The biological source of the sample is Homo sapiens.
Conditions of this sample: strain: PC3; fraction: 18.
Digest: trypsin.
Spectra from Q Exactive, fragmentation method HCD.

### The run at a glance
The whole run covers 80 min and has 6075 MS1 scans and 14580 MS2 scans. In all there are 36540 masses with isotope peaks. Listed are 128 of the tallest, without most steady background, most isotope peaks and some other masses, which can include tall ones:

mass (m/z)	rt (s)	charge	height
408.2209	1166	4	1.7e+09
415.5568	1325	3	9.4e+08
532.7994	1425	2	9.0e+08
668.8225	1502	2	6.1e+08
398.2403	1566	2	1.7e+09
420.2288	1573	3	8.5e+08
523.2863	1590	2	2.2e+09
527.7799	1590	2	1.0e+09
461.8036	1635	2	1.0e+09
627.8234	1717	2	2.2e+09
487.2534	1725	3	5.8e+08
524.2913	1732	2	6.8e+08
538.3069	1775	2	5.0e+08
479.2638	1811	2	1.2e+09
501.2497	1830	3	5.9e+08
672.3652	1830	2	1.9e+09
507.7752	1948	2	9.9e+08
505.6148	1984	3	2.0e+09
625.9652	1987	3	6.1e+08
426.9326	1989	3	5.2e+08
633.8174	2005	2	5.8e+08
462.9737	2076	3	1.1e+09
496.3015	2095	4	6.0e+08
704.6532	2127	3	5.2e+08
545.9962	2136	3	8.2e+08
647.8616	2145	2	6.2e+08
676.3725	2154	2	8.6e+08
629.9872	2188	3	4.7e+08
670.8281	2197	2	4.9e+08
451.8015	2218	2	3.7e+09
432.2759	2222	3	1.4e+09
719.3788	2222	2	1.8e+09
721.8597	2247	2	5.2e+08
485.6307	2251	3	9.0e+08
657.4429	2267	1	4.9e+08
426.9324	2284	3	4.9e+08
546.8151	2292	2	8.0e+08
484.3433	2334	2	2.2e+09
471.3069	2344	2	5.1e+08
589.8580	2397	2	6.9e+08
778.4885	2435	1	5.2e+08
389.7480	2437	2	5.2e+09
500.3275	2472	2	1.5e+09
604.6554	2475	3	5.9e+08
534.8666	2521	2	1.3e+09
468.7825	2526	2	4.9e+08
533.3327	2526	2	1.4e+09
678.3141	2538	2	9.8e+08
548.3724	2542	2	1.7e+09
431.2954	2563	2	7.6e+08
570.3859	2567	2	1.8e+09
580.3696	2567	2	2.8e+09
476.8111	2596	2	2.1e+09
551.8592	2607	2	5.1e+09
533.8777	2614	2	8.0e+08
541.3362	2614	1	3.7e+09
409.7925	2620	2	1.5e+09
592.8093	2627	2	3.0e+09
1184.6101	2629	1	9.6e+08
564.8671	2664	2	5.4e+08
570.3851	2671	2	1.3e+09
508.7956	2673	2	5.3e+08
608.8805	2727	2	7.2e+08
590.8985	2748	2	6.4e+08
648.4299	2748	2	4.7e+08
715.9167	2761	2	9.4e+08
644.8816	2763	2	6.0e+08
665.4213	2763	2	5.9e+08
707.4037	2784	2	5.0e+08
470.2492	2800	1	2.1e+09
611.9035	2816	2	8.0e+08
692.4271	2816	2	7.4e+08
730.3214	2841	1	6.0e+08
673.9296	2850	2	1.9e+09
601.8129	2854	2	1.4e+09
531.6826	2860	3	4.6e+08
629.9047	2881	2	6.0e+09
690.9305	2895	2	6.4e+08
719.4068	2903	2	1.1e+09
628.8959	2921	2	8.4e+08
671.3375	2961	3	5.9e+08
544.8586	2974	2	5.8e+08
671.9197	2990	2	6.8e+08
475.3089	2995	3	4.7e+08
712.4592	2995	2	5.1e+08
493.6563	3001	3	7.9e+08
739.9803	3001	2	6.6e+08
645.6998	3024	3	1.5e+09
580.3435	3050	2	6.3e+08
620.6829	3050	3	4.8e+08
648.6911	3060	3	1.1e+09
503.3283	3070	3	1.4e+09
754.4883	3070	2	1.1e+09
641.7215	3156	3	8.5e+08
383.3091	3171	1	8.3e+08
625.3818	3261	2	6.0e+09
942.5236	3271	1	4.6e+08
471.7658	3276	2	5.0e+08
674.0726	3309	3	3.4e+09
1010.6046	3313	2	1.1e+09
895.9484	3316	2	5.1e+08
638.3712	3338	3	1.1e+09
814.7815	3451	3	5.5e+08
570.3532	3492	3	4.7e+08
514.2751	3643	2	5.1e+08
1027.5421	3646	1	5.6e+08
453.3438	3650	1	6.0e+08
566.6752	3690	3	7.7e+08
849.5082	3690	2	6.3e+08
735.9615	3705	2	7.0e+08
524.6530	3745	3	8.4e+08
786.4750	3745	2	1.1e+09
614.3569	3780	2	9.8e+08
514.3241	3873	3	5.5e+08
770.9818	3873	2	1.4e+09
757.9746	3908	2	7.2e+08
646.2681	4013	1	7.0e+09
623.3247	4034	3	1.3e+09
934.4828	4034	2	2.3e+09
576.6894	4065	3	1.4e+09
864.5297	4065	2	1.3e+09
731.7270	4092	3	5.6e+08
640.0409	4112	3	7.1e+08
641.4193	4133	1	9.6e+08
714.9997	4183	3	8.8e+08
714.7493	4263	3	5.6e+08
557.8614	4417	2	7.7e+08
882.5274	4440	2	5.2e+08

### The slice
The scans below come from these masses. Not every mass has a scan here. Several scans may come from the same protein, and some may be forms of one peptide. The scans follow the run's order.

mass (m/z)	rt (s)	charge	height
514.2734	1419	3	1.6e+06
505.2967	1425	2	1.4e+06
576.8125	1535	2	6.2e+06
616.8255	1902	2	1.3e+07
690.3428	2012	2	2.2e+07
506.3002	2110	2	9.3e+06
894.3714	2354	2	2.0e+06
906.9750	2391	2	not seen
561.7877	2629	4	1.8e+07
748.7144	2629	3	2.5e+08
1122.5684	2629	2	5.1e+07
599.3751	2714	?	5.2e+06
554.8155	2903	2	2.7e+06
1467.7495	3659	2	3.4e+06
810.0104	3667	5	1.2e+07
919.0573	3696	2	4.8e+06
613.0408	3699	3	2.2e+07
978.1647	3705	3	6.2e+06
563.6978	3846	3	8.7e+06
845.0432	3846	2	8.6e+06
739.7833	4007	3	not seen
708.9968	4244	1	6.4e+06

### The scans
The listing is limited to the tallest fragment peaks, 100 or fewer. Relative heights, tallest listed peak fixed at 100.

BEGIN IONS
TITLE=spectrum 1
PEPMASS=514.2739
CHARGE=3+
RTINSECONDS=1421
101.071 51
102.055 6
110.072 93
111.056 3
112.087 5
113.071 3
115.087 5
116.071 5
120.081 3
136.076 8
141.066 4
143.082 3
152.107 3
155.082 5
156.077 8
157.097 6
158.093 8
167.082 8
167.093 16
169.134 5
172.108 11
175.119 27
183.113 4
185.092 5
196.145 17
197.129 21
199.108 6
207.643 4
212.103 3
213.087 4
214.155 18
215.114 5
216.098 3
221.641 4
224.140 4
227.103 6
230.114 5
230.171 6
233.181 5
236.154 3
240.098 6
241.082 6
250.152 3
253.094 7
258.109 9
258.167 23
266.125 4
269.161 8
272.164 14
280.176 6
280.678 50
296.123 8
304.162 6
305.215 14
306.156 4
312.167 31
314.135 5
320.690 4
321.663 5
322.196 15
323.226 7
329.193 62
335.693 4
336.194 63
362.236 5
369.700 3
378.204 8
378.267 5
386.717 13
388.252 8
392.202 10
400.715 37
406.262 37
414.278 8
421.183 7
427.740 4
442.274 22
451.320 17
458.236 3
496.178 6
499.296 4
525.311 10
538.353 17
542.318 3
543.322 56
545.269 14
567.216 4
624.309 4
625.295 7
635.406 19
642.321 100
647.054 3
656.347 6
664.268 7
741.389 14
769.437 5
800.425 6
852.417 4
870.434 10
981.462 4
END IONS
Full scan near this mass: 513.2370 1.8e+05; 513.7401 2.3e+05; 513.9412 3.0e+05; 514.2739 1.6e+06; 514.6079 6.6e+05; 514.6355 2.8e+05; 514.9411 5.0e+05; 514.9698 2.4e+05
Annotation:
| m/z | ion |
|---|---|
| 101.071 | imm(Q) |
| 102.055 | imm(E) |
| 110.072 | imm(H) |
| 112.087 | imm(R-NH3) |
| 155.082 | int(PG) |
| 157.097 | int(PS-CO) |
| 158.093 | y1-NH3 |
| 167.082 | int(PS-H2O) |
| 169.134 | int(VP-CO) |
| 175.119 | y1 |
| 185.092 | int(PS) |
| 197.129 | int(VP) |
| 199.108 | int(EP-CO) |
| 215.114 | y2-NH3 |
| 227.103 | int(EP) |
| 230.114 | int(QE-CO) |
| 240.098 | int(QE-H2O) |
| 258.109 | int(QE) |
| 266.125 | int(HQ) |
| 272.164 | b2++ |
| 296.123 | int(PSE-H2O) |
| 305.215 | whole tag |
| 312.167 | y3-NH3 |
| 314.135 | int(PSE) |
| 321.663 | y6++ |
| 329.193 | y3 |
| 336.194 | b3++ |
| 378.267 | a1 |
| 392.202 | b4-NH3++ |
| 400.715 | b4++ |
| 406.262 | b1 |
| 458.236 | y4 |
| 525.311 | b2-H2O |
| 543.322 | b2 |
| 545.269 | y5 |
| 624.309 | y6-H2O |
| 625.295 | y6-NH3 |
| 642.321 | y6 |
| 741.389 | y7 |
| 800.425 | b4 |
| 852.417 | y8-H2O |
| 870.434 | y8 |
| 981.462 | y9-NH3 |
Candidate sequences:
  [TMTpro]-THQEVPSEPGR - 0.99
Source protein: Integrin beta-4 (ITGB4, P16144)

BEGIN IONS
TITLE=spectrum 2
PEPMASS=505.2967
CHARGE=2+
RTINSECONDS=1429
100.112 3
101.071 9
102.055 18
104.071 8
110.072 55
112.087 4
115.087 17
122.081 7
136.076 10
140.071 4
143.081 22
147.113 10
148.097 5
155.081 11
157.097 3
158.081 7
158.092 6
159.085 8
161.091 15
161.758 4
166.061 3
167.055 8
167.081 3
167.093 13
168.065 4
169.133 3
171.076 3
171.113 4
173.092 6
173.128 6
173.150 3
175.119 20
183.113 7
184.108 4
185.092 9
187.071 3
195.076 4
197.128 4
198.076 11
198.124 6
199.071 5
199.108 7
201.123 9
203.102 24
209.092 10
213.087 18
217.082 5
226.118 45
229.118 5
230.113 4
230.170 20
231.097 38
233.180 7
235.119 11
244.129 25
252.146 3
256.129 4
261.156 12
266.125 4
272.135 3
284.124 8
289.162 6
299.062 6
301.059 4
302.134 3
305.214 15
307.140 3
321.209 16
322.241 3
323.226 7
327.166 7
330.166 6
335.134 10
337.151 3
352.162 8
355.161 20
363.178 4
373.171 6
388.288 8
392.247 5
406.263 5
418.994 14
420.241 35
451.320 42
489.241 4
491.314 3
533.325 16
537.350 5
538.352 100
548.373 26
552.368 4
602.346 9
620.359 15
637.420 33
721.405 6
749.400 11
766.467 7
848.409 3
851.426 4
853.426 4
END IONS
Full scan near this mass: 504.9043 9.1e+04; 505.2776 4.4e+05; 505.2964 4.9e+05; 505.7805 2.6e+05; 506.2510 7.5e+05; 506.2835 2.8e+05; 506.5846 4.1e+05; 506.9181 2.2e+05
Annotation:
| m/z | ion |
|---|---|
| 102.055 | imm(E) |
| 115.087 | a2 |
| 143.081 | b2 |
| 226.118 | b3-H2O |
| 244.129 | b3 |
| 284.124 | int(ATE-H2O) |
| 302.134 | int(ATE) |
| 305.214 | whole tag |
| 330.166 | int(TEV) |
| 355.161 | b4-H2O |
| 373.171 | b4 |
| 451.320 | y1 |
| 538.352 | y2 |
| 637.420 | y3 |
| 766.467 | y4 |
Candidate sequences:
  AATEVSK[TMTpro] - 0.98
Source protein: A-kinase anchor protein 12 (AKAP12, Q02952)

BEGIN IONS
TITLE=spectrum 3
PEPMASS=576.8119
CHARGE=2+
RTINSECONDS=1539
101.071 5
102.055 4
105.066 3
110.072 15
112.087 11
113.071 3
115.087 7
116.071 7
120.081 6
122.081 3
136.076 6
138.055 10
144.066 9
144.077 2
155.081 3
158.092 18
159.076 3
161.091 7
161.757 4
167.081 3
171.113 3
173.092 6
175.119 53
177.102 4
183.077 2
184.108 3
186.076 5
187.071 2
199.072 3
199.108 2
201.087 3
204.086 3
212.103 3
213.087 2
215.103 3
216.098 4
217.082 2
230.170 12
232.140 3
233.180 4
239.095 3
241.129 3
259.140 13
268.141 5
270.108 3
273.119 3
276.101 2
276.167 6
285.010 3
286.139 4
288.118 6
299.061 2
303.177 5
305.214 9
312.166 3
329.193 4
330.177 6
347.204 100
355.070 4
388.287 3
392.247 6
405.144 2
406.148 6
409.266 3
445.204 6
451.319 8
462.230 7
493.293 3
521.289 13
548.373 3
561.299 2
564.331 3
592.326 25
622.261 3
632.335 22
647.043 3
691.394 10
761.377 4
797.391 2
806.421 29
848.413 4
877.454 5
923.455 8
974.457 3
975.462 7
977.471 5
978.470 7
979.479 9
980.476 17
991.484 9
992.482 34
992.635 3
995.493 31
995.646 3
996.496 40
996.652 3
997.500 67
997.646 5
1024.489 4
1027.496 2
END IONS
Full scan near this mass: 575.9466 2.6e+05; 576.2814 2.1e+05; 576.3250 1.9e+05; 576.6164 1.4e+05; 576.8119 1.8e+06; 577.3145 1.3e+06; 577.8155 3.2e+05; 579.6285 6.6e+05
Annotation:
| m/z | ion |
|---|---|
| 102.055 | imm(E) |
| 112.087 | imm(R-NH3) |
| 158.092 | y1-NH3 |
| 175.119 | y1 |
| 259.140 | y2-NH3 |
| 270.108 | int(DAT-H2O) |
| 276.167 | y2 |
| 286.139 | int(AVD) |
| 288.118 | int(DAT) |
| 305.214 | whole tag |
| 329.193 | y3-H2O |
| 330.177 | y3-NH3 |
| 347.204 | y3 |
| 392.247 | b1 |
| 445.204 | y4-NH3 |
| 462.230 | y4 |
| 493.293 | a2 |
| 521.289 | b2 |
| 561.299 | y5 |
| 564.331 | a3 |
| 592.326 | b3 |
| 632.335 | y6 |
| 691.394 | b4 |
| 761.377 | y7 |
| 806.421 | b5 |
| 877.454 | b6 |
Candidate sequences:
  [TMTpro]-SEAVDATR - 0.99
Source protein: Perilipin-3 (PLIN3, O60664)

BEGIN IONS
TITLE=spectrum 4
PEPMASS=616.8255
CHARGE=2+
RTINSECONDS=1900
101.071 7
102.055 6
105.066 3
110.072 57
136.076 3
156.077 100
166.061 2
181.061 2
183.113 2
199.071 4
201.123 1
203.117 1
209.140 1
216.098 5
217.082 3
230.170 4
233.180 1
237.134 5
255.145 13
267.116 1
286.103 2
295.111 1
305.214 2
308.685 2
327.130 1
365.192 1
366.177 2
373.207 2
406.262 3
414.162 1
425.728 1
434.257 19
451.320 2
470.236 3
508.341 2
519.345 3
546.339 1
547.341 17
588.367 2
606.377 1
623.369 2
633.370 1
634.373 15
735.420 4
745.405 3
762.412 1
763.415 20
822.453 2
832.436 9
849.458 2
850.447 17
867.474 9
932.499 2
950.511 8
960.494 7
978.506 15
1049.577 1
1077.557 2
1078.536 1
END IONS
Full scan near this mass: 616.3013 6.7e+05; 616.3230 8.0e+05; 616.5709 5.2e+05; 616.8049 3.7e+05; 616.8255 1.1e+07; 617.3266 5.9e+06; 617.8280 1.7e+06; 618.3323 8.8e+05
Annotation:
| m/z | ion |
|---|---|
| 101.071 | imm(Q) |
| 102.055 | imm(E) |
| 110.072 | imm(H) |
| 156.077 | y1 |
| 183.113 | int(LS-H2O) |
| 199.071 | int(SE-H2O) |
| 201.123 | int(LS) |
| 216.098 | int(SQ) |
| 217.082 | int(SE) |
| 237.134 | y2-H2O |
| 255.145 | y2 |
| 305.214 | whole tag |
| 365.192 | y3-H2O |
| 366.177 | y3-NH3 |
| 406.262 | a1 |
| 434.257 | b1 |
| 470.236 | y4 |
| 519.345 | a2 |
| 547.341 | b2 |
| 606.377 | a3 |
| 634.373 | b3 |
| 735.420 | a4 |
| 745.405 | b4-H2O |
| 763.415 | b4 |
| 822.453 | a5 |
| 832.436 | b5-H2O |
| 850.447 | b5 |
| 950.511 | a6 |
| 960.494 | b6-H2O |
| 978.506 | b6 |
Candidate sequences:
  [TMTpro]-ELSESQVH - 0.99
Source protein: A-kinase anchor protein 12 (AKAP12, Q02952)

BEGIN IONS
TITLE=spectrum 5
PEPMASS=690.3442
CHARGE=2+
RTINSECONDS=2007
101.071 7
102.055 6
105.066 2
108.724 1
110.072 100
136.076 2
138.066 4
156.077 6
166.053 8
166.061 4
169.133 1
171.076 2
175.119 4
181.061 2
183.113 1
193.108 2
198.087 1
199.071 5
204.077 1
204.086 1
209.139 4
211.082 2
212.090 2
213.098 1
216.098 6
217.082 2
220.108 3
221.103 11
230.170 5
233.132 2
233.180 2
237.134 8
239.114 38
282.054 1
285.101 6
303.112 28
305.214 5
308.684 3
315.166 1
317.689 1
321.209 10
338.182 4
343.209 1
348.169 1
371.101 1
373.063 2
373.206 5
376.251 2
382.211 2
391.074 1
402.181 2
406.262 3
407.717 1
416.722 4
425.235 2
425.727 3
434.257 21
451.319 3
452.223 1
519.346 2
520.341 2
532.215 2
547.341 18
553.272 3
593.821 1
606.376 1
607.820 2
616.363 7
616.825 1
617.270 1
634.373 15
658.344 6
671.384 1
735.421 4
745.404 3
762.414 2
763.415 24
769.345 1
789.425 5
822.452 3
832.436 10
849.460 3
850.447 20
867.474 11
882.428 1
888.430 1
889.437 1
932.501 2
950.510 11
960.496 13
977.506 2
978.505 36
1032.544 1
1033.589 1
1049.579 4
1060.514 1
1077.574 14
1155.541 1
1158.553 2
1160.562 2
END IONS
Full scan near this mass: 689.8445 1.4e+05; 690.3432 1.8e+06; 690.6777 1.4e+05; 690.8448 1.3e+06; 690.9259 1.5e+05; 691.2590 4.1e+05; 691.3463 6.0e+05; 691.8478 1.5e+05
Compared with scan 4, this peptide measures about 147.04 Da heavier. Shared peaks include scan 4's b1, b2, b3, b4, b5 and b6. Moved by the same mass: scan 4's y1 to 303.112 (y2 here), y2 to 402.181 (y3 here), y4 to 617.270 (y5 here).
Annotation:
| m/z | ion |
|---|---|
| 101.071 | imm(Q) |
| 102.055 | imm(E) |
| 110.072 | imm(H) |
| 166.053 | y1 |
| 198.087 | int(SQ-H2O) |
| 199.071 | int(SE-H2O) |
| 209.139 | int(VH-CO) |
| 216.098 | int(SQ) |
| 217.082 | int(SE) |
| 237.134 | int(VH) |
| 239.114 | y2-CH4SO |
| 285.101 | y2-H2O |
| 303.112 | y2 |
| 305.214 | whole tag |
| 315.166 | int(SQV) |
| 338.182 | y3-CH4SO |
| 402.181 | y3 |
| 406.262 | a1 |
| 434.257 | b1 |
| 452.223 | int(SQVH) |
| 519.346 | a2 |
| 547.341 | b2 |
| 553.272 | y5-CH4SO |
| 606.376 | a3 |
| 607.820 | b8++ |
| 616.363 | b3-H2O |
| 617.270 | y5 |
| 634.373 | b3 |
| 658.344 | precursor-CH4SO++ |
| 735.421 | a4 |
| 745.404 | b4-H2O |
| 763.415 | b4 |
| 769.345 | y7-CH4SO |
| 822.452 | a5 |
| 832.436 | b5-H2O |
| 850.447 | b5 |
| 882.428 | y8-CH4SO |
| 950.510 | a6 |
| 960.496 | b6-H2O |
| 978.505 | b6 |
| 1049.579 | a7 |
| 1077.574 | b7 |
Candidate sequences:
  [TMTpro]-ELSESQVHM[Oxidation] - 0.99
Source protein: A-kinase anchor protein 12 (AKAP12, Q02952)

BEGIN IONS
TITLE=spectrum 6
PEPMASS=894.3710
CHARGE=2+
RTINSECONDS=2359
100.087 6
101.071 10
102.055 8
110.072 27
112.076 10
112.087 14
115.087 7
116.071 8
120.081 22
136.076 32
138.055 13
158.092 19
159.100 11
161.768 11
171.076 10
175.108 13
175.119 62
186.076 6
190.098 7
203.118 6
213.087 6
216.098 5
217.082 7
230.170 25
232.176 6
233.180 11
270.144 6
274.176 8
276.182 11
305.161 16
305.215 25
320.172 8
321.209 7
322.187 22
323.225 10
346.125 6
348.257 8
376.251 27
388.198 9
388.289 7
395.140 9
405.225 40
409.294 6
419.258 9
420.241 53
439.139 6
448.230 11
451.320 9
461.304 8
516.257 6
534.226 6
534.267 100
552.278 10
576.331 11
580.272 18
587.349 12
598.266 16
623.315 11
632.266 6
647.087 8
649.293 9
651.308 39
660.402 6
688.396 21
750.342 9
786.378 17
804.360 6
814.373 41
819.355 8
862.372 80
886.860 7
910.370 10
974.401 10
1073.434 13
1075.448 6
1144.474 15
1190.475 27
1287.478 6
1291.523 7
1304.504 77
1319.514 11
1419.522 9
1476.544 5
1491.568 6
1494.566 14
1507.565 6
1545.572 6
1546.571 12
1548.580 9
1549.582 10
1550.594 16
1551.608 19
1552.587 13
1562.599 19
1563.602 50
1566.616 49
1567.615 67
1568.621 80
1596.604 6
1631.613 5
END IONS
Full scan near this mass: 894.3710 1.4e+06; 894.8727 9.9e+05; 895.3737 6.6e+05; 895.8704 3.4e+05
Annotation:
| m/z | ion |
|---|---|
| 102.055 | imm(E) |
| 112.087 | imm(R-NH3) |
| 120.081 | imm(F) |
| 136.076 | imm(Y) |
| 158.092 | y1-NH3 |
| 175.119 | y1 |
| 305.161 | y2-NH3 |
| 305.215 | whole tag |
| 322.187 | y2 |
| 346.125 | int(TDE) |
| 395.140 | int(C[Carbamidomethyl]AY) |
| 405.225 | y3-CH4SO |
| 420.241 | b1 |
| 534.267 | y4-CH4SO |
| 552.278 | a2 |
| 580.272 | b2 |
| 598.266 | y4 |
| 623.315 | a3 |
| 649.293 | y5-CH4SO |
| 651.308 | b3 |
| 750.342 | y6-CH4SO |
| 786.378 | a4 |
| 814.373 | b4 |
| 862.372 | precursor-CH4SO++ |
| 910.370 | y7-CH4SO |
| 974.401 | b5 |
| 1073.434 | y8-CH4SO |
| 1075.448 | b6 |
| 1144.474 | y9-CH4SO |
| 1190.475 | b7 |
| 1291.523 | a8 |
| 1304.504 | y10-CH4SO |
| 1319.514 | b8 |
Candidate sequences:
  [TMTpro]-DC[Carbamidomethyl]AYC[Carbamidomethyl]TDEM[Oxidation]FR - 0.99
Source protein: Integrin beta-4 (ITGB4, P16144)

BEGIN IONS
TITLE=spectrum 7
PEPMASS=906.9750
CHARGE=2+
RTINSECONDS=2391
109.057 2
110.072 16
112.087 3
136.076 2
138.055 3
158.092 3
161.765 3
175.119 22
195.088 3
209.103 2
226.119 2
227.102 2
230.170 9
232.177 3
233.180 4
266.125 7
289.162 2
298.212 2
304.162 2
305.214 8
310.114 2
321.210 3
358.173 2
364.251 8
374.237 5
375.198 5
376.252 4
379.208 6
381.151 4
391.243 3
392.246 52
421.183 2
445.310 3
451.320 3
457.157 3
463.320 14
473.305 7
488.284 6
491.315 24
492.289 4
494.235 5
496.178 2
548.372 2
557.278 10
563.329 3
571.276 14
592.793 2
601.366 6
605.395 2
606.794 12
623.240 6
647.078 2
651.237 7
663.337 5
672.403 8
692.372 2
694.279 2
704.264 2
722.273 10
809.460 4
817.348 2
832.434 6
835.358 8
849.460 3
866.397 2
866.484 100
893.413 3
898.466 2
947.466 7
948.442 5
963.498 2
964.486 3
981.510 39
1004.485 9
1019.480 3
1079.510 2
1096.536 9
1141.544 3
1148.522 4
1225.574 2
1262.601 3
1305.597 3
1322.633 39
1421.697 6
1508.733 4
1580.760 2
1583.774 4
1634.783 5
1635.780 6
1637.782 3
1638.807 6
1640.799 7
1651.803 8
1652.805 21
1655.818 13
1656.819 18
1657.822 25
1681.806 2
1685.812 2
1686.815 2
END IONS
Annotation:
| m/z | ion |
|---|---|
| 110.072 | imm(H) |
| 112.087 | imm(R-NH3) |
| 158.092 | y1-NH3 |
| 175.119 | y1 |
| 195.088 | int(GH) |
| 209.103 | int(HA) |
| 227.102 | int(PE) |
| 266.125 | int(GHA) |
| 298.212 | int(ALL) |
| 304.162 | y2 |
| 305.214 | whole tag |
| 310.114 | int(DGH) |
| 358.173 | y3-NH3 |
| 364.251 | a1 |
| 375.198 | y3 |
| 379.208 | int(GHAL) |
| 381.151 | int(DGHA) |
| 392.246 | b1 |
| 457.157 | int(PEDD) |
| 463.320 | a2 |
| 473.305 | b2-H2O |
| 488.284 | y4 |
| 491.315 | b2 |
| 571.276 | b8++ |
| 601.366 | y5 |
| 606.794 | b9++ |
| 651.237 | int(PEDDGH) |
| 663.337 | b10++ |
| 672.403 | y6 |
| 809.460 | y7 |
| 832.434 | b5 |
| 849.460 | y8-NH3 |
| 866.484 | y8 |
| 898.466 | precursor-NH3++ |
| 947.466 | b6 |
| 963.498 | y9-H2O |
| 964.486 | y9-NH3 |
| 981.510 | y9 |
| 1004.485 | b7 |
| 1079.510 | y10-NH3 |
| 1096.536 | y10 |
| 1141.544 | b8 |
| 1225.574 | y11 |
| 1305.597 | y12-NH3 |
| 1322.633 | y12 |
| 1421.697 | y13 |
Candidate sequences:
  [TMTpro]-SVPEDDGHALLAER - 0.99
Source protein: A-kinase anchor protein 12 (AKAP12, Q02952)

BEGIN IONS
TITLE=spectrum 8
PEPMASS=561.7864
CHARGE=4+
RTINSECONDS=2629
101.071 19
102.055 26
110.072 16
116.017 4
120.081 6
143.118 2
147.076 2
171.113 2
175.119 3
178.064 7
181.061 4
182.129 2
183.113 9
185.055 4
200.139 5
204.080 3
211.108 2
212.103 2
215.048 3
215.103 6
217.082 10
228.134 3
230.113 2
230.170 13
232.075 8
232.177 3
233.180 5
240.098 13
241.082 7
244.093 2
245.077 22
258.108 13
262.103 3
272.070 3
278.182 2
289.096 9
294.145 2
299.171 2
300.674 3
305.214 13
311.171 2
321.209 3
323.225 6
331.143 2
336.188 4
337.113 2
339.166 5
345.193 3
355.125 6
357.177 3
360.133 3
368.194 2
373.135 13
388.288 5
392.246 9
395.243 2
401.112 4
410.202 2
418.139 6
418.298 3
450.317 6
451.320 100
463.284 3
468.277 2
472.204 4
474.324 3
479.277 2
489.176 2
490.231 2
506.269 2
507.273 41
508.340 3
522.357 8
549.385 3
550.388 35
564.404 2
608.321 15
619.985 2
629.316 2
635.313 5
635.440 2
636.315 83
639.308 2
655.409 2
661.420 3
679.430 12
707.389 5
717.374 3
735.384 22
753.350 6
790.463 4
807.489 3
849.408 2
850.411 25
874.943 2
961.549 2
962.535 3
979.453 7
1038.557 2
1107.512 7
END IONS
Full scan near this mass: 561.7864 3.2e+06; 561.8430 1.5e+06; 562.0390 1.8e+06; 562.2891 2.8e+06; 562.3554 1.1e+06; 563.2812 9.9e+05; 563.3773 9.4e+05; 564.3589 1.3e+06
Annotation:
| m/z | ion |
|---|---|
| 101.071 | imm(Q) |
| 102.055 | imm(E) |
| 143.118 | int(VA-CO) |
| 171.113 | int(VA) |
| 200.139 | int(QV-CO) |
| 204.080 | int(AC[Carbamidomethyl]-CO) |
| 215.103 | int(VD) |
| 217.082 | int(DE-CO) |
| 228.134 | int(QV) |
| 230.113 | int(EQ-CO) |
| 232.075 | int(AC[Carbamidomethyl]) |
| 240.098 | int(EQ-H2O) |
| 245.077 | int(DE) |
| 258.108 | int(EQ) |
| 289.096 | int(C[Carbamidomethyl]Q) |
| 299.171 | int(QVA) |
| 305.214 | whole tag |
| 331.143 | int(VAC[Carbamidomethyl]) |
| 339.166 | int(EQV-H2O) |
| 355.125 | int(DEQ-H2O) |
| 357.177 | int(EQV) |
| 360.133 | int(AC[Carbamidomethyl]Q) |
| 373.135 | int(DEQ) |
| 392.246 | b1 |
| 395.243 | y4-H2O++ |
| 418.139 | int(C[Carbamidomethyl]QE) |
| 451.320 | y1 |
| 472.204 | int(VDEQ) |
| 479.277 | a2 |
| 489.176 | int(AC[Carbamidomethyl]QE) |
| 507.273 | b2 |
| 550.388 | y2 |
| 608.321 | a3 |
| 636.315 | b3 |
| 661.420 | y3-H2O |
| 679.430 | y3 |
| 707.389 | a4 |
| 717.374 | b4-H2O |
| 735.384 | b4 |
| 790.463 | y4-NH3 |
| 807.489 | y4 |
| 850.411 | b5 |
| 979.453 | b6 |
| 1038.557 | y6 |
| 1107.512 | b7 |
Candidate sequences:
  [TMTpro]-SDEVDEQVAC[Carbamidomethyl]QEVK[TMTpro] - 0.99
Source protein: A-kinase anchor protein 12 (AKAP12, Q02952)

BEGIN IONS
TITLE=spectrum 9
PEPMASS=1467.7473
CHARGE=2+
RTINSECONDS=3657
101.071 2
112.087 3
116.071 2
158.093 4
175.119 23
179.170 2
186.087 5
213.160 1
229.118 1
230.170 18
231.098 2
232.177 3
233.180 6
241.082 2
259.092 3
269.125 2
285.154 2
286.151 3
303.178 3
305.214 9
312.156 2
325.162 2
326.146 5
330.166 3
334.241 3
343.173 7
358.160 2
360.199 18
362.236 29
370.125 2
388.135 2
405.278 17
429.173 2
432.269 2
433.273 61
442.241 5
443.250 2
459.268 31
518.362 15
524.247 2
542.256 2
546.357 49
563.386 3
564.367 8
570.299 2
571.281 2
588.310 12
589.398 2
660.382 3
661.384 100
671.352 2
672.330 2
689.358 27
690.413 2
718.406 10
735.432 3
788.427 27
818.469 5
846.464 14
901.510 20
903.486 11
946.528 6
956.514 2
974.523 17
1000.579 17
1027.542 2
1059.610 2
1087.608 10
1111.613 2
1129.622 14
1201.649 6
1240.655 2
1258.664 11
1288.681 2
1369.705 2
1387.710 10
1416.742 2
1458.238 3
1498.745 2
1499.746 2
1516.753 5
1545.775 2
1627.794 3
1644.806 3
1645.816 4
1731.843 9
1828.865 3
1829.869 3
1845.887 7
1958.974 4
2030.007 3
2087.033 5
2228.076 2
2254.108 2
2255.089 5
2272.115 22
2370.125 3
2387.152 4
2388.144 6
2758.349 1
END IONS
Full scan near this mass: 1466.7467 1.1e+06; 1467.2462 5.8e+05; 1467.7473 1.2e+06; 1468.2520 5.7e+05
Annotation:
| m/z | ion |
|---|---|
| 101.071 | imm(Q) |
| 112.087 | imm(R-NH3) |
| 158.093 | y1-NH3 |
| 175.119 | y1 |
| 186.087 | int(GQ) |
| 213.160 | int(VI) |
| 229.118 | int(LN[Deamidated]) |
| 231.098 | int(TE) |
| 241.082 | int(EE-H2O) |
| 259.092 | int(EE) |
| 285.154 | int(VGQ) |
| 286.151 | y2-NH3 |
| 303.178 | y2 |
| 305.214 | whole tag |
| 312.156 | int(VTE-H2O) |
| 330.166 | int(VTE) |
| 334.241 | a1 |
| 343.173 | y3-NH3 |
| 358.160 | int(EEV) |
| 360.199 | y3 |
| 362.236 | b1 |
| 370.125 | int(EEE-H2O) |
| 388.135 | int(EEE) |
| 405.278 | a2 |
| 433.273 | b2 |
| 442.241 | y4-NH3 |
| 443.250 | int(IVTE) |
| 459.268 | y4 |
| 518.362 | a3 |
| 546.357 | b3 |
| 570.299 | y5-H2O |
| 571.281 | y5-NH3 |
| 588.310 | y5 |
| 661.384 | b4 |
| 671.352 | y6-H2O |
| 672.330 | y6-NH3 |
| 689.358 | y6 |
| 690.413 | a5 |
| 718.406 | b5 |
| 788.427 | y7 |
| 818.469 | a6 |
| 846.464 | b6 |
| 901.510 | y8 |
| 903.486 | b7 |
| 946.528 | a8 |
| 956.514 | b8-H2O |
| 974.523 | b8 |
| 1000.579 | y9 |
| 1059.610 | a9 |
| 1087.608 | b9 |
| 1111.613 | y10-H2O |
| 1129.622 | y10 |
| 1201.649 | b10 |
| 1240.655 | y11-H2O |
| 1258.664 | y11 |
| 1288.681 | b11 |
| 1369.705 | y12-H2O |
| 1387.710 | y12 |
| 1416.742 | b12 |
| 1458.238 | precursor-NH3++ |
| 1498.745 | y13-H2O |
| 1499.746 | y13-H2O 13C |
| 1516.753 | y13 |
| 1545.775 | b13 |
| 1627.794 | y14-NH3 |
| 1644.806 | y14 |
| 1645.816 | y14 13C |
| 1731.843 | y15 |
| 1828.865 | y16-NH3 |
| 1829.869 | y16-NH3 13C |
| 1845.887 | y16 |
| 1958.974 | y17 |
| 2030.007 | y18 |
| 2087.033 | y19 |
| 2254.108 | y21-H2O |
| 2255.089 | y21-NH3 |
| 2272.115 | y21 |
| 2370.125 | y22-NH3 |
| 2387.152 | y22 |
| 2388.144 | y22 13C |
| 2758.349 | b24 |
Candidate sequences:
  [TMTpro]-GALN[Deamidated]GQGALNSQEEEEVIVTEVGQR via the M+2 peak - 0.90
Source protein: A-kinase anchor protein 12 (AKAP12, Q02952)

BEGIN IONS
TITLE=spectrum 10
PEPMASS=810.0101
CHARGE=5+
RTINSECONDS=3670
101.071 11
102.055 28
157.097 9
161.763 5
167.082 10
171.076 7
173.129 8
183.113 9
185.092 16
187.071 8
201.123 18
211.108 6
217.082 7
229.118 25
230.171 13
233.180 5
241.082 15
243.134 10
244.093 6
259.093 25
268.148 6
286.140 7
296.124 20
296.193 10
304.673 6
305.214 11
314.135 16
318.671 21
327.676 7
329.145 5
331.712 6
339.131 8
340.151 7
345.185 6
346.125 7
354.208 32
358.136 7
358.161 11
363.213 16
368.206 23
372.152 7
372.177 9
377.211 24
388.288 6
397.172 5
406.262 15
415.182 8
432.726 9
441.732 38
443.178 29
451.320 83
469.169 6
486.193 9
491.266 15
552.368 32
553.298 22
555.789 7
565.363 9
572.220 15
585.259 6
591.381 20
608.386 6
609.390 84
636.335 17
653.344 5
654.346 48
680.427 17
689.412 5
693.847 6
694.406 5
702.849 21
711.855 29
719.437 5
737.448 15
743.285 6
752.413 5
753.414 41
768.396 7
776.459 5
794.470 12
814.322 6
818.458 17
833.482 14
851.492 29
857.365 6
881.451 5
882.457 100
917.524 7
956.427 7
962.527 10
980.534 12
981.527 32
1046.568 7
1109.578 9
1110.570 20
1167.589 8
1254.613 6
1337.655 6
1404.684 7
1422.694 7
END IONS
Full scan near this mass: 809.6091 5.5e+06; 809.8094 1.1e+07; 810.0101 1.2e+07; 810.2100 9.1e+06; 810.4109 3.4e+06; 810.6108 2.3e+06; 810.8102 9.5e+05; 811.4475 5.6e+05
Annotation:
| m/z | ion |
|---|---|
| 101.071 | imm(Q) |
| 102.055 | imm(E) |
| 157.097 | int(PS-CO) |
| 167.082 | int(PS-H2O) |
| 173.129 | int(TV-CO) |
| 183.113 | int(TV-H2O) |
| 185.092 | int(PS) |
| 187.071 | int(EG) |
| 201.123 | int(TV) |
| 211.108 | int(VE-H2O) |
| 217.082 | int(SE) |
| 229.118 | int(VE) |
| 241.082 | int(EE-H2O) |
| 243.134 | int(LE) |
| 244.093 | int(DQ) |
| 259.093 | int(EE) |
| 286.140 | int(VEG) |
| 296.124 | int(PSE-H2O) |
| 296.193 | y3-H2O++ |
| 305.214 | whole tag |
| 314.135 | int(PSE) |
| 329.145 | int(VND) |
| 331.712 | y4-H2O++ |
| 340.151 | int(EVE-H2O) |
| 346.125 | int(SEE) |
| 358.136 | int(NDQ) |
| 358.161 | int(EVE) |
| 372.152 | int(DQQ) |
| 372.177 | int(LEE) |
| 406.262 | b1 |
| 415.182 | int(EVEG) |
| 443.178 | int(PSEE) |
| 451.320 | y1 |
| 486.193 | int(NDQQ) |
| 552.368 | y2 |
| 553.298 | b2 |
| 572.220 | int(PSEEE) |
| 591.381 | y3-H2O |
| 609.390 | y3 |
| 636.335 | b3-H2O |
| 654.346 | b3 |
| 680.427 | y4 |
| 689.412 | b4-CH4SO |
| 702.849 | y12-H2O++ |
| 711.855 | y12++ |
| 719.437 | y5-H2O |
| 737.448 | y5 |
| 753.414 | b4 |
| 768.396 | y13++ |
| 776.459 | y6-H2O |
| 794.470 | y6 |
| 818.458 | b5-CH4SO |
| 833.482 | y7-H2O |
| 851.492 | y7 |
| 882.457 | b5 |
| 917.524 | b6-CH4SO |
| 962.527 | y8-H2O |
| 980.534 | y8 |
| 981.527 | b6 |
| 1046.568 | b7-CH4SO |
| 1109.578 | y9 |
| 1110.570 | b7 |
| 1167.589 | b8 |
| 1254.613 | b9 |
| 1337.655 | b10-H2O |
| 1404.684 | y12-H2O |
| 1422.694 | y12 |
Candidate sequences:
  [TMTpro]-TM[Oxidation]TVEVEGSTVNDQQLEEVVLPSEEEGGGAGTK[TMTpro] via the M+2 peak - 0.98
Source protein: A-kinase anchor protein 12 (AKAP12, Q02952)

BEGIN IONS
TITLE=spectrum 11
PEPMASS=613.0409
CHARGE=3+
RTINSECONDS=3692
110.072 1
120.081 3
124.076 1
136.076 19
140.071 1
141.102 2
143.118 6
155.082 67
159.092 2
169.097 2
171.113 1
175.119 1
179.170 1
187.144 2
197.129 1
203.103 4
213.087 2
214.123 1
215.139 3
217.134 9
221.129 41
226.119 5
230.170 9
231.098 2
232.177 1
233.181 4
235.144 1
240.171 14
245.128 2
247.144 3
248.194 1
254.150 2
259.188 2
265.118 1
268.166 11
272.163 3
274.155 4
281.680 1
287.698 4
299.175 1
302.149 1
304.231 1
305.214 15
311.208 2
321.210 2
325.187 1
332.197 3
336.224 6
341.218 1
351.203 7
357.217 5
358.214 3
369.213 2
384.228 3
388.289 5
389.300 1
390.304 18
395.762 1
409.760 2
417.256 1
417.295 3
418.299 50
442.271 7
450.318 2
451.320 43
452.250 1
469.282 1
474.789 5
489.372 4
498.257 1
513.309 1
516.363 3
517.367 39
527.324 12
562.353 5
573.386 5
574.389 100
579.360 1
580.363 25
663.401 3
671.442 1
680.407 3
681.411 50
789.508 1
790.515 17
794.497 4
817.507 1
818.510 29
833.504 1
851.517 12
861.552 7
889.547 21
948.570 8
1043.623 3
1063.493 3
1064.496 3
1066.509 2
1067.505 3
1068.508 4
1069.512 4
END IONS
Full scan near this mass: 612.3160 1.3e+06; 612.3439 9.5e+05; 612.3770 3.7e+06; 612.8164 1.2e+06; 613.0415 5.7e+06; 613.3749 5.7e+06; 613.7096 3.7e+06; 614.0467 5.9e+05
Annotation:
| m/z | ion |
|---|---|
| 120.081 | imm(F) |
| 141.102 | int(AP-CO) |
| 143.118 | int(GI-CO) |
| 155.082 | int(GP) |
| 169.097 | int(AP) |
| 171.113 | int(GI) |
| 187.144 | int(IT-CO) |
| 197.129 | int(IT-H2O) |
| 203.103 | int(TE-CO) |
| 213.087 | int(TE-H2O) |
| 215.139 | int(IT) |
| 217.134 | int(PF-CO) |
| 226.119 | int(APG) |
| 231.098 | int(TE) |
| 245.128 | int(PF) |
| 254.150 | int(VGP) |
| 268.166 | int(PGI) |
| 272.163 | int(GIT) |
| 281.680 | y2-H2O++ |
| 302.149 | int(GPF) |
| 305.214 | whole tag |
| 369.213 | int(PGIT) |
| 390.304 | a1 |
| 417.256 | y5-H2O++ |
| 418.299 | b1 |
| 451.320 | y1 |
| 474.789 | y6++ |
| 489.372 | a2 |
| 498.257 | int(PGITE) |
| 517.367 | b2 |
| 562.353 | y2-H2O |
| 574.389 | b3 |
| 580.363 | y2 |
| 663.401 | y3-H2O |
| 671.442 | b4 |
| 681.411 | y3 |
| 790.515 | a5 |
| 794.497 | y4 |
| 818.510 | b5 |
| 833.504 | y5-H2O |
| 851.517 | y5 |
| 861.552 | a6 |
| 889.547 | b6 |
| 948.570 | y6 |
| 1043.623 | b8 |
Candidate sequences:
  [TMTpro]-LVGPFAPGITEK[TMTpro] - 0.99
Source protein: Perilipin-3 (PLIN3, O60664)

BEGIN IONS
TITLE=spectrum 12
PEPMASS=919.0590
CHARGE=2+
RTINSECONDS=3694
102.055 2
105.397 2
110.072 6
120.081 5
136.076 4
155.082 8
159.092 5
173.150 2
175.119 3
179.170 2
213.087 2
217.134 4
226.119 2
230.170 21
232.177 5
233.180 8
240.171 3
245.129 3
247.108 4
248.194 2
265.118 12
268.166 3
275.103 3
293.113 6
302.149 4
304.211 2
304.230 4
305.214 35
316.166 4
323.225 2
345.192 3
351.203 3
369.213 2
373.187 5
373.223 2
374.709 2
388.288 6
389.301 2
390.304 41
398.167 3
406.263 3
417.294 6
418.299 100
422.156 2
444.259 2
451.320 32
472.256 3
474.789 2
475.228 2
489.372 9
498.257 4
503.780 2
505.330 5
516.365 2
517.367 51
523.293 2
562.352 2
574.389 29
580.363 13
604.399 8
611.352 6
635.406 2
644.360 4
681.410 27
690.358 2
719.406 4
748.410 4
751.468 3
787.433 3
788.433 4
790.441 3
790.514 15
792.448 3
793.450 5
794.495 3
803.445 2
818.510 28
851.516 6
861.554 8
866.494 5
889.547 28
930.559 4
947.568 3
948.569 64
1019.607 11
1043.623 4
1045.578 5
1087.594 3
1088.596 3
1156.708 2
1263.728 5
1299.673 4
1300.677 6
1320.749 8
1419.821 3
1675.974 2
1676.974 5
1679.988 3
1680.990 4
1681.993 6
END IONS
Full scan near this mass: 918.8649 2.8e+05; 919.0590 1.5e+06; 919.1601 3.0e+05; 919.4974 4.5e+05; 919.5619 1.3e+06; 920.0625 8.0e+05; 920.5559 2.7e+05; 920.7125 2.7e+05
Same neutral mass as scan 11, at another charge and at about the same time. Recurring here: that scan's b8, y1, y2, y3, y4, y5, y6 and y6++.
Annotation:
| m/z | ion |
|---|---|
| 102.055 | imm(E) |
| 120.081 | imm(F) |
| 155.082 | int(GP) |
| 217.134 | int(PF-CO) |
| 226.119 | int(APG) |
| 245.129 | int(PF) |
| 268.166 | int(PGI) |
| 302.149 | int(GPF) |
| 305.214 | whole tag |
| 316.166 | int(PFA) |
| 369.213 | int(PGIT) |
| 373.187 | int(GPFA) |
| 390.304 | a1 |
| 418.299 | b1 |
| 451.320 | y1 |
| 474.789 | y6++ |
| 489.372 | a2 |
| 498.257 | int(PGITE) |
| 517.367 | b2 |
| 562.352 | y2-H2O |
| 574.389 | b3 |
| 580.363 | y2 |
| 681.410 | y3 |
| 790.514 | a5 |
| 794.495 | y4 |
| 818.510 | b5 |
| 851.516 | y5 |
| 861.554 | a6 |
| 889.547 | b6 |
| 930.559 | y6-H2O |
| 948.569 | y6 |
| 1019.607 | y7 |
| 1043.623 | b8 |
| 1156.708 | b9 |
| 1263.728 | y9 |
| 1320.749 | y10 |
| 1419.821 | y11 |
Candidate sequences:
  [TMTpro]-LVGPFAPGITEK[TMTpro] - 0.99
Source protein: Perilipin-3 (PLIN3, O60664)

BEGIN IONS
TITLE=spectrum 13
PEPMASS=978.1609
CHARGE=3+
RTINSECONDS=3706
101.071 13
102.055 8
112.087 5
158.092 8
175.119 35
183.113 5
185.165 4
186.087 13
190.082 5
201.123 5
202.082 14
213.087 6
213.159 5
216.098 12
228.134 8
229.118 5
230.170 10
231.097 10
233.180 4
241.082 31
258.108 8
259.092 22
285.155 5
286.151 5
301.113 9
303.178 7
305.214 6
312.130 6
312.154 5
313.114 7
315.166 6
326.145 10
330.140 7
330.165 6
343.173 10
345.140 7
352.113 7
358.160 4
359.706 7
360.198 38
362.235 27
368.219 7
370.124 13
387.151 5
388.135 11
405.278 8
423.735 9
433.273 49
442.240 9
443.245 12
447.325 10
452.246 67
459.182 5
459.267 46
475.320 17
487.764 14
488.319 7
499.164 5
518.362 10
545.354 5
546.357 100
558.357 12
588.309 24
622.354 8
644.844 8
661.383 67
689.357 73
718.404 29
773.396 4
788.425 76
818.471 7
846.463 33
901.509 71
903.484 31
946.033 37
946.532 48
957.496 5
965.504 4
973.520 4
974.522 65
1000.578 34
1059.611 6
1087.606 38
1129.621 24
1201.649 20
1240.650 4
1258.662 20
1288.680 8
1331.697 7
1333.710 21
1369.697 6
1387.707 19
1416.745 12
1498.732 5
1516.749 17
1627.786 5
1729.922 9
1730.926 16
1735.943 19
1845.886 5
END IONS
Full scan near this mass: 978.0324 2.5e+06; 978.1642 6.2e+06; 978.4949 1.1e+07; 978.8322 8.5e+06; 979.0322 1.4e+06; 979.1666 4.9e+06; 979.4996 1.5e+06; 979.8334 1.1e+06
Annotation:
| m/z | ion |
|---|---|
| 101.071 | imm(Q) |
| 102.055 | imm(E) |
| 112.087 | imm(R-NH3) |
| 158.092 | y1-NH3 |
| 175.119 | y1 |
| 183.113 | int(VT-H2O) |
| 185.165 | int(VI-CO) |
| 186.087 | int(GQ) |
| 201.123 | int(VT) |
| 202.082 | int(NS) |
| 213.087 | int(TE-H2O) |
| 213.159 | int(VI) |
| 216.098 | int(SQ) |
| 228.134 | int(LN) |
| 229.118 | int(LN[Deamidated]) |
| 231.097 | int(TE) |
| 241.082 | int(EE-H2O) |
| 258.108 | int(QE) |
| 259.092 | int(EE) |
| 285.155 | int(VGQ) |
| 286.151 | y2-NH3 |
| 301.113 | int(N[Deamidated]GQ) |
| 303.178 | y2 |
| 305.214 | whole tag |
| 312.130 | int(NSQ-H2O) |
| 312.154 | int(VTE-H2O) |
| 315.166 | int(LNS) |
| 330.140 | int(NSQ) |
| 330.165 | int(VTE) |
| 343.173 | y3-NH3 |
| 345.140 | int(SQE) |
| 358.160 | int(EEV) |
| 360.198 | y3 |
| 362.235 | b1 |
| 370.124 | int(EEE-H2O) |
| 387.151 | int(QEE) |
| 388.135 | int(EEE) |
| 405.278 | a2 |
| 433.273 | b2 |
| 442.240 | y4-NH3 |
| 459.182 | int(NSQE) |
| 459.267 | y4 |
| 518.362 | a3 |
| 546.357 | b3 |
| 588.309 | y5 |
| 661.383 | b4 |
| 689.357 | y6 |
| 718.404 | b5 |
| 788.425 | y7 |
| 818.471 | a6 |
| 846.463 | b6 |
| 901.509 | y8 |
| 903.484 | b7 |
| 946.532 | a8 |
| 957.496 | b8-NH3 |
| 974.522 | b8 |
| 1000.578 | y9 |
| 1059.611 | a9 |
| 1087.606 | b9 |
| 1129.621 | y10 |
| 1201.649 | b10 |
| 1240.650 | y11-H2O |
| 1258.662 | y11 |
| 1288.680 | b11 |
| 1369.697 | y12-H2O |
| 1387.707 | y12 |
| 1416.745 | b12 |
| 1498.732 | y13-H2O |
| 1516.749 | y13 |
| 1627.786 | y14-NH3 |
| 1845.886 | y16 |
Candidate sequences:
  [TMTpro]-GALN[Deamidated]GQGALNSQEEEEVIVTEVGQR - 0.99
Source protein: A-kinase anchor protein 12 (AKAP12, Q02952)

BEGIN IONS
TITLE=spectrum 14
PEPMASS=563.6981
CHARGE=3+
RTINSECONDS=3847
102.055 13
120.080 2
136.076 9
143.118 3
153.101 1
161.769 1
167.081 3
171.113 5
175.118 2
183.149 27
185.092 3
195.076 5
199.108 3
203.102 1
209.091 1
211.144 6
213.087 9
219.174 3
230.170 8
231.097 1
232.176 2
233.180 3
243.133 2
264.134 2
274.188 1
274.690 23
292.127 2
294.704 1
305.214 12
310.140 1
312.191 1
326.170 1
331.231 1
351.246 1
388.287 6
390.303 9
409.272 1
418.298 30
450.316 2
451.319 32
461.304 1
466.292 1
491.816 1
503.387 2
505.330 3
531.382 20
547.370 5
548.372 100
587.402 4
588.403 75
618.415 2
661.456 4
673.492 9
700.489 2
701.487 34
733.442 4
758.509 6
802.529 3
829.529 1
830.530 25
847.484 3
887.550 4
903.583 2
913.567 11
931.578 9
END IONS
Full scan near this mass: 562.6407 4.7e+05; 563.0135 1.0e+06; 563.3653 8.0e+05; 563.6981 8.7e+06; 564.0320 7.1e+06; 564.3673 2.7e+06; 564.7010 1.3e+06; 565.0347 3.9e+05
Annotation:
| m/z | ion |
|---|---|
| 102.055 | imm(E) |
| 143.118 | int(LG-CO) |
| 171.113 | int(LG) |
| 183.149 | int(PL-CO) |
| 199.108 | int(TP) |
| 203.102 | int(ET-CO) |
| 211.144 | int(PL) |
| 213.087 | int(ET-H2O) |
| 231.097 | int(ET) |
| 243.133 | int(IE) |
| 274.690 | y2++ |
| 305.214 | whole tag |
| 312.191 | int(TPL) |
| 331.231 | y3++ |
| 390.303 | a1 |
| 418.298 | b1 |
| 451.319 | y1 |
| 503.387 | a2 |
| 531.382 | b2 |
| 548.372 | y2 |
| 588.403 | b3 |
| 661.456 | y3 |
| 673.492 | a4 |
| 701.487 | b4 |
| 758.509 | y4 |
| 802.529 | a5 |
| 830.530 | b5 |
| 903.583 | a6 |
| 913.567 | b6-H2O |
| 931.578 | b6 |
Candidate sequences:
  [TMTpro]-LLGIETPLPK[TMTpro] - 0.99
Source protein: Intercellular adhesion molecule 1 (ICAM1, P05362)

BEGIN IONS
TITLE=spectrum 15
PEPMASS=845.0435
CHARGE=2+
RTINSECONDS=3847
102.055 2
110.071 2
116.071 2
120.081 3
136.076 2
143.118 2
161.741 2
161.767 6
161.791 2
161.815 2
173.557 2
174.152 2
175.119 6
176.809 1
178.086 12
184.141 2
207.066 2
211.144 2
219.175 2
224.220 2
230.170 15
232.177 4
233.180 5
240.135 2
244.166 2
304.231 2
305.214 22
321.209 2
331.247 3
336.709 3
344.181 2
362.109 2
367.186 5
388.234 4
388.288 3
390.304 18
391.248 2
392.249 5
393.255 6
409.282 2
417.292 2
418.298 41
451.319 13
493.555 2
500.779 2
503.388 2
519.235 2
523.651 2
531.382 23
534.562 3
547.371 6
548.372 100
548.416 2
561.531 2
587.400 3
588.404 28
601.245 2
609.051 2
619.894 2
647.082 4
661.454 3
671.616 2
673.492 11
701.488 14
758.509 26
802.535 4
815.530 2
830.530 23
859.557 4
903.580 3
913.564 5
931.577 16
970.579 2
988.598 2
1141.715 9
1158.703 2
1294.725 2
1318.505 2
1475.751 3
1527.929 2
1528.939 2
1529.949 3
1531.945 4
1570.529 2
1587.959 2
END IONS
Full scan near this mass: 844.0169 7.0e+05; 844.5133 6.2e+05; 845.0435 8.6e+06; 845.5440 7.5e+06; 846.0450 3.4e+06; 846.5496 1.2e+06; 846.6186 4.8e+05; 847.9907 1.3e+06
Same neutral mass as scan 14, in a different charge state and at about the same time. Shared peaks include that scan's b3, b4, b5, b6, y1, y2, y3 and y4.
Annotation:
| m/z | ion |
|---|---|
| 102.055 | imm(E) |
| 211.144 | int(PL) |
| 305.214 | whole tag |
| 344.181 | int(IET) |
| 390.304 | a1 |
| 418.298 | b1 |
| 451.319 | y1 |
| 503.388 | a2 |
| 531.382 | b2 |
| 548.372 | y2 |
| 588.404 | b3 |
| 661.454 | y3 |
| 673.492 | a4 |
| 701.488 | b4 |
| 758.509 | y4 |
| 802.535 | a5 |
| 830.530 | b5 |
| 859.557 | y5 |
| 903.580 | a6 |
| 913.564 | b6-H2O |
| 931.577 | b6 |
| 970.579 | y6-H2O |
| 988.598 | y6 |
| 1141.715 | b8 |
| 1158.703 | y8 |
Candidate sequences:
  [TMTpro]-LLGIETPLPK[TMTpro] - 0.99
Source protein: Intercellular adhesion molecule 1 (ICAM1, P05362)

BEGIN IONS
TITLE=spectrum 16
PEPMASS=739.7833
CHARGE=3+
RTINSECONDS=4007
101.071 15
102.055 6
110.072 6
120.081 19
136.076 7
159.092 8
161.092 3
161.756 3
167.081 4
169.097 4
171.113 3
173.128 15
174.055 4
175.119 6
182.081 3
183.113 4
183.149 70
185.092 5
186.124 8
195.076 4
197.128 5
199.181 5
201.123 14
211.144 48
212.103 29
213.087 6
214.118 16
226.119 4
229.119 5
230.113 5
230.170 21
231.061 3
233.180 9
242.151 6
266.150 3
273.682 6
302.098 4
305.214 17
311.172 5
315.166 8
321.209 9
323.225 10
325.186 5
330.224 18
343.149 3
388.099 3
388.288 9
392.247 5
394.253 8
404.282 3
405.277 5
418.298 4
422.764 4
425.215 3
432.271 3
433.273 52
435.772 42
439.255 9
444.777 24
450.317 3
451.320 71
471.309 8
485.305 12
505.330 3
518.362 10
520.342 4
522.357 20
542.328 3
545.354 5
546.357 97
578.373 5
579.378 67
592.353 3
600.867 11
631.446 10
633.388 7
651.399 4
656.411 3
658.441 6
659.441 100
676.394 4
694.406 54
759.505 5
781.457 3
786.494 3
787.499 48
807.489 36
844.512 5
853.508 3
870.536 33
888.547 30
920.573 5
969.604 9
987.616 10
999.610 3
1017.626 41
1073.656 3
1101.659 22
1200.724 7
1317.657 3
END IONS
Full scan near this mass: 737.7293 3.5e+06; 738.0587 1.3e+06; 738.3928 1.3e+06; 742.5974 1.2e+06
Annotation:
| m/z | ion |
|---|---|
| 101.071 | imm(Q) |
| 173.128 | int(TV-CO) |
| 183.113 | int(TV-H2O) |
| 183.149 | int(PI-CO) |
| 186.124 | int(VN-CO) |
| 197.128 | int(VP) |
| 201.123 | int(TV) |
| 211.144 | int(PI) |
| 212.103 | int(QT-H2O) |
| 214.118 | int(VN) |
| 229.119 | int(ID) |
| 230.113 | int(QT) |
| 242.151 | int(LQ) |
| 305.214 | whole tag |
| 311.172 | int(NVP) |
| 315.166 | int(TVN) |
| 405.277 | a1 |
| 433.273 | b1 |
| 439.255 | int(PIID) |
| 451.320 | y1 |
| 505.330 | y2-NH3 |
| 518.362 | a2 |
| 522.357 | y2 |
| 546.357 | b2 |
| 579.378 | y3 |
| 631.446 | a3 |
| 659.441 | b3 |
| 676.394 | y4-H2O |
| 694.406 | y4 |
| 759.505 | a4 |
| 787.499 | b4 |
| 807.489 | y5 |
| 870.536 | b5-H2O |
| 888.547 | b5 |
| 920.573 | y6 |
| 969.604 | b6-H2O |
| 987.616 | b6 |
| 999.610 | y7-H2O |
| 1017.626 | y7 |
| 1101.659 | b7 |
| 1200.724 | b8 |
Candidate sequences:
  [TMTpro]-QLLQTVNVPIIDGAK[TMTpro] - 0.99
Source protein: A-kinase anchor protein 12 (AKAP12, Q02952)

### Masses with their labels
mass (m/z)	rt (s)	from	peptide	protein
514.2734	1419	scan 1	[TMTpro]-THQEVPSEPGR	ITGB4
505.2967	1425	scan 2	AATEVSK[TMTpro]	AKAP12
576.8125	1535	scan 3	[TMTpro]-SEAVDATR	PLIN3
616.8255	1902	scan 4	[TMTpro]-ELSESQVH	AKAP12
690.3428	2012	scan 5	[TMTpro]-ELSESQVHM[Oxidation]	AKAP12
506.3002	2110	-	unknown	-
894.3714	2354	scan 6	[TMTpro]-DC[Carbamidomethyl]AYC[Carbamidomethyl]TDEM[Oxidation]FR	ITGB4
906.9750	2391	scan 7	[TMTpro]-SVPEDDGHALLAER	AKAP12
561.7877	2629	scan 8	[TMTpro]-SDEVDEQVAC[Carbamidomethyl]QEVK[TMTpro]	AKAP12
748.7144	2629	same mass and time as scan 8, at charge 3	[TMTpro]-SDEVDEQVAC[Carbamidomethyl]QEVK[TMTpro]	AKAP12
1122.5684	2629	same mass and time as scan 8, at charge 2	[TMTpro]-SDEVDEQVAC[Carbamidomethyl]QEVK[TMTpro]	AKAP12
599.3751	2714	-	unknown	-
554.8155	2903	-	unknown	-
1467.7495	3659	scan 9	[TMTpro]-GALN[Deamidated]GQGALNSQEEEEVIVTEVGQR via the M+2 peak	AKAP12
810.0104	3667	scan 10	[TMTpro]-TM[Oxidation]TVEVEGSTVNDQQLEEVVLPSEEEGGGAGTK[TMTpro] via the M+2 peak	AKAP12
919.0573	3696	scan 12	[TMTpro]-LVGPFAPGITEK[TMTpro]	PLIN3
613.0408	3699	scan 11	[TMTpro]-LVGPFAPGITEK[TMTpro]	PLIN3
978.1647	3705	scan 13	[TMTpro]-GALN[Deamidated]GQGALNSQEEEEVIVTEVGQR	AKAP12
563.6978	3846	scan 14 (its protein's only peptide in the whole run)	[TMTpro]-LLGIETPLPK[TMTpro]	ICAM1 (rests on one peptide)
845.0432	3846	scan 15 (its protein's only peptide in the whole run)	[TMTpro]-LLGIETPLPK[TMTpro]	ICAM1 (rests on one peptide)
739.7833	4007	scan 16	[TMTpro]-QLLQTVNVPIIDGAK[TMTpro]	AKAP12
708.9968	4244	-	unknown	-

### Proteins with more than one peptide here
- Scans 1 and 6: 2 peptides of Integrin beta-4 (ITGB4, P16144). These scans cover residues 47-57 and 1215-1225 of its 1822 residues.
- Scans 2, 4, 5, 7, 8, 9, 10, 13 and 16: 8 peptides of A-kinase anchor protein 12 (AKAP12, Q02952). These scans cover residues 86-110, 876-891, 1373-1387, 1512-1525 and 1641-1687 of its 1782 residues.
- Scans 3, 11 and 12: 2 peptides of Perilipin-3 (PLIN3, O60664). These scans cover residues 148-155 and 417-428 of its 434 residues.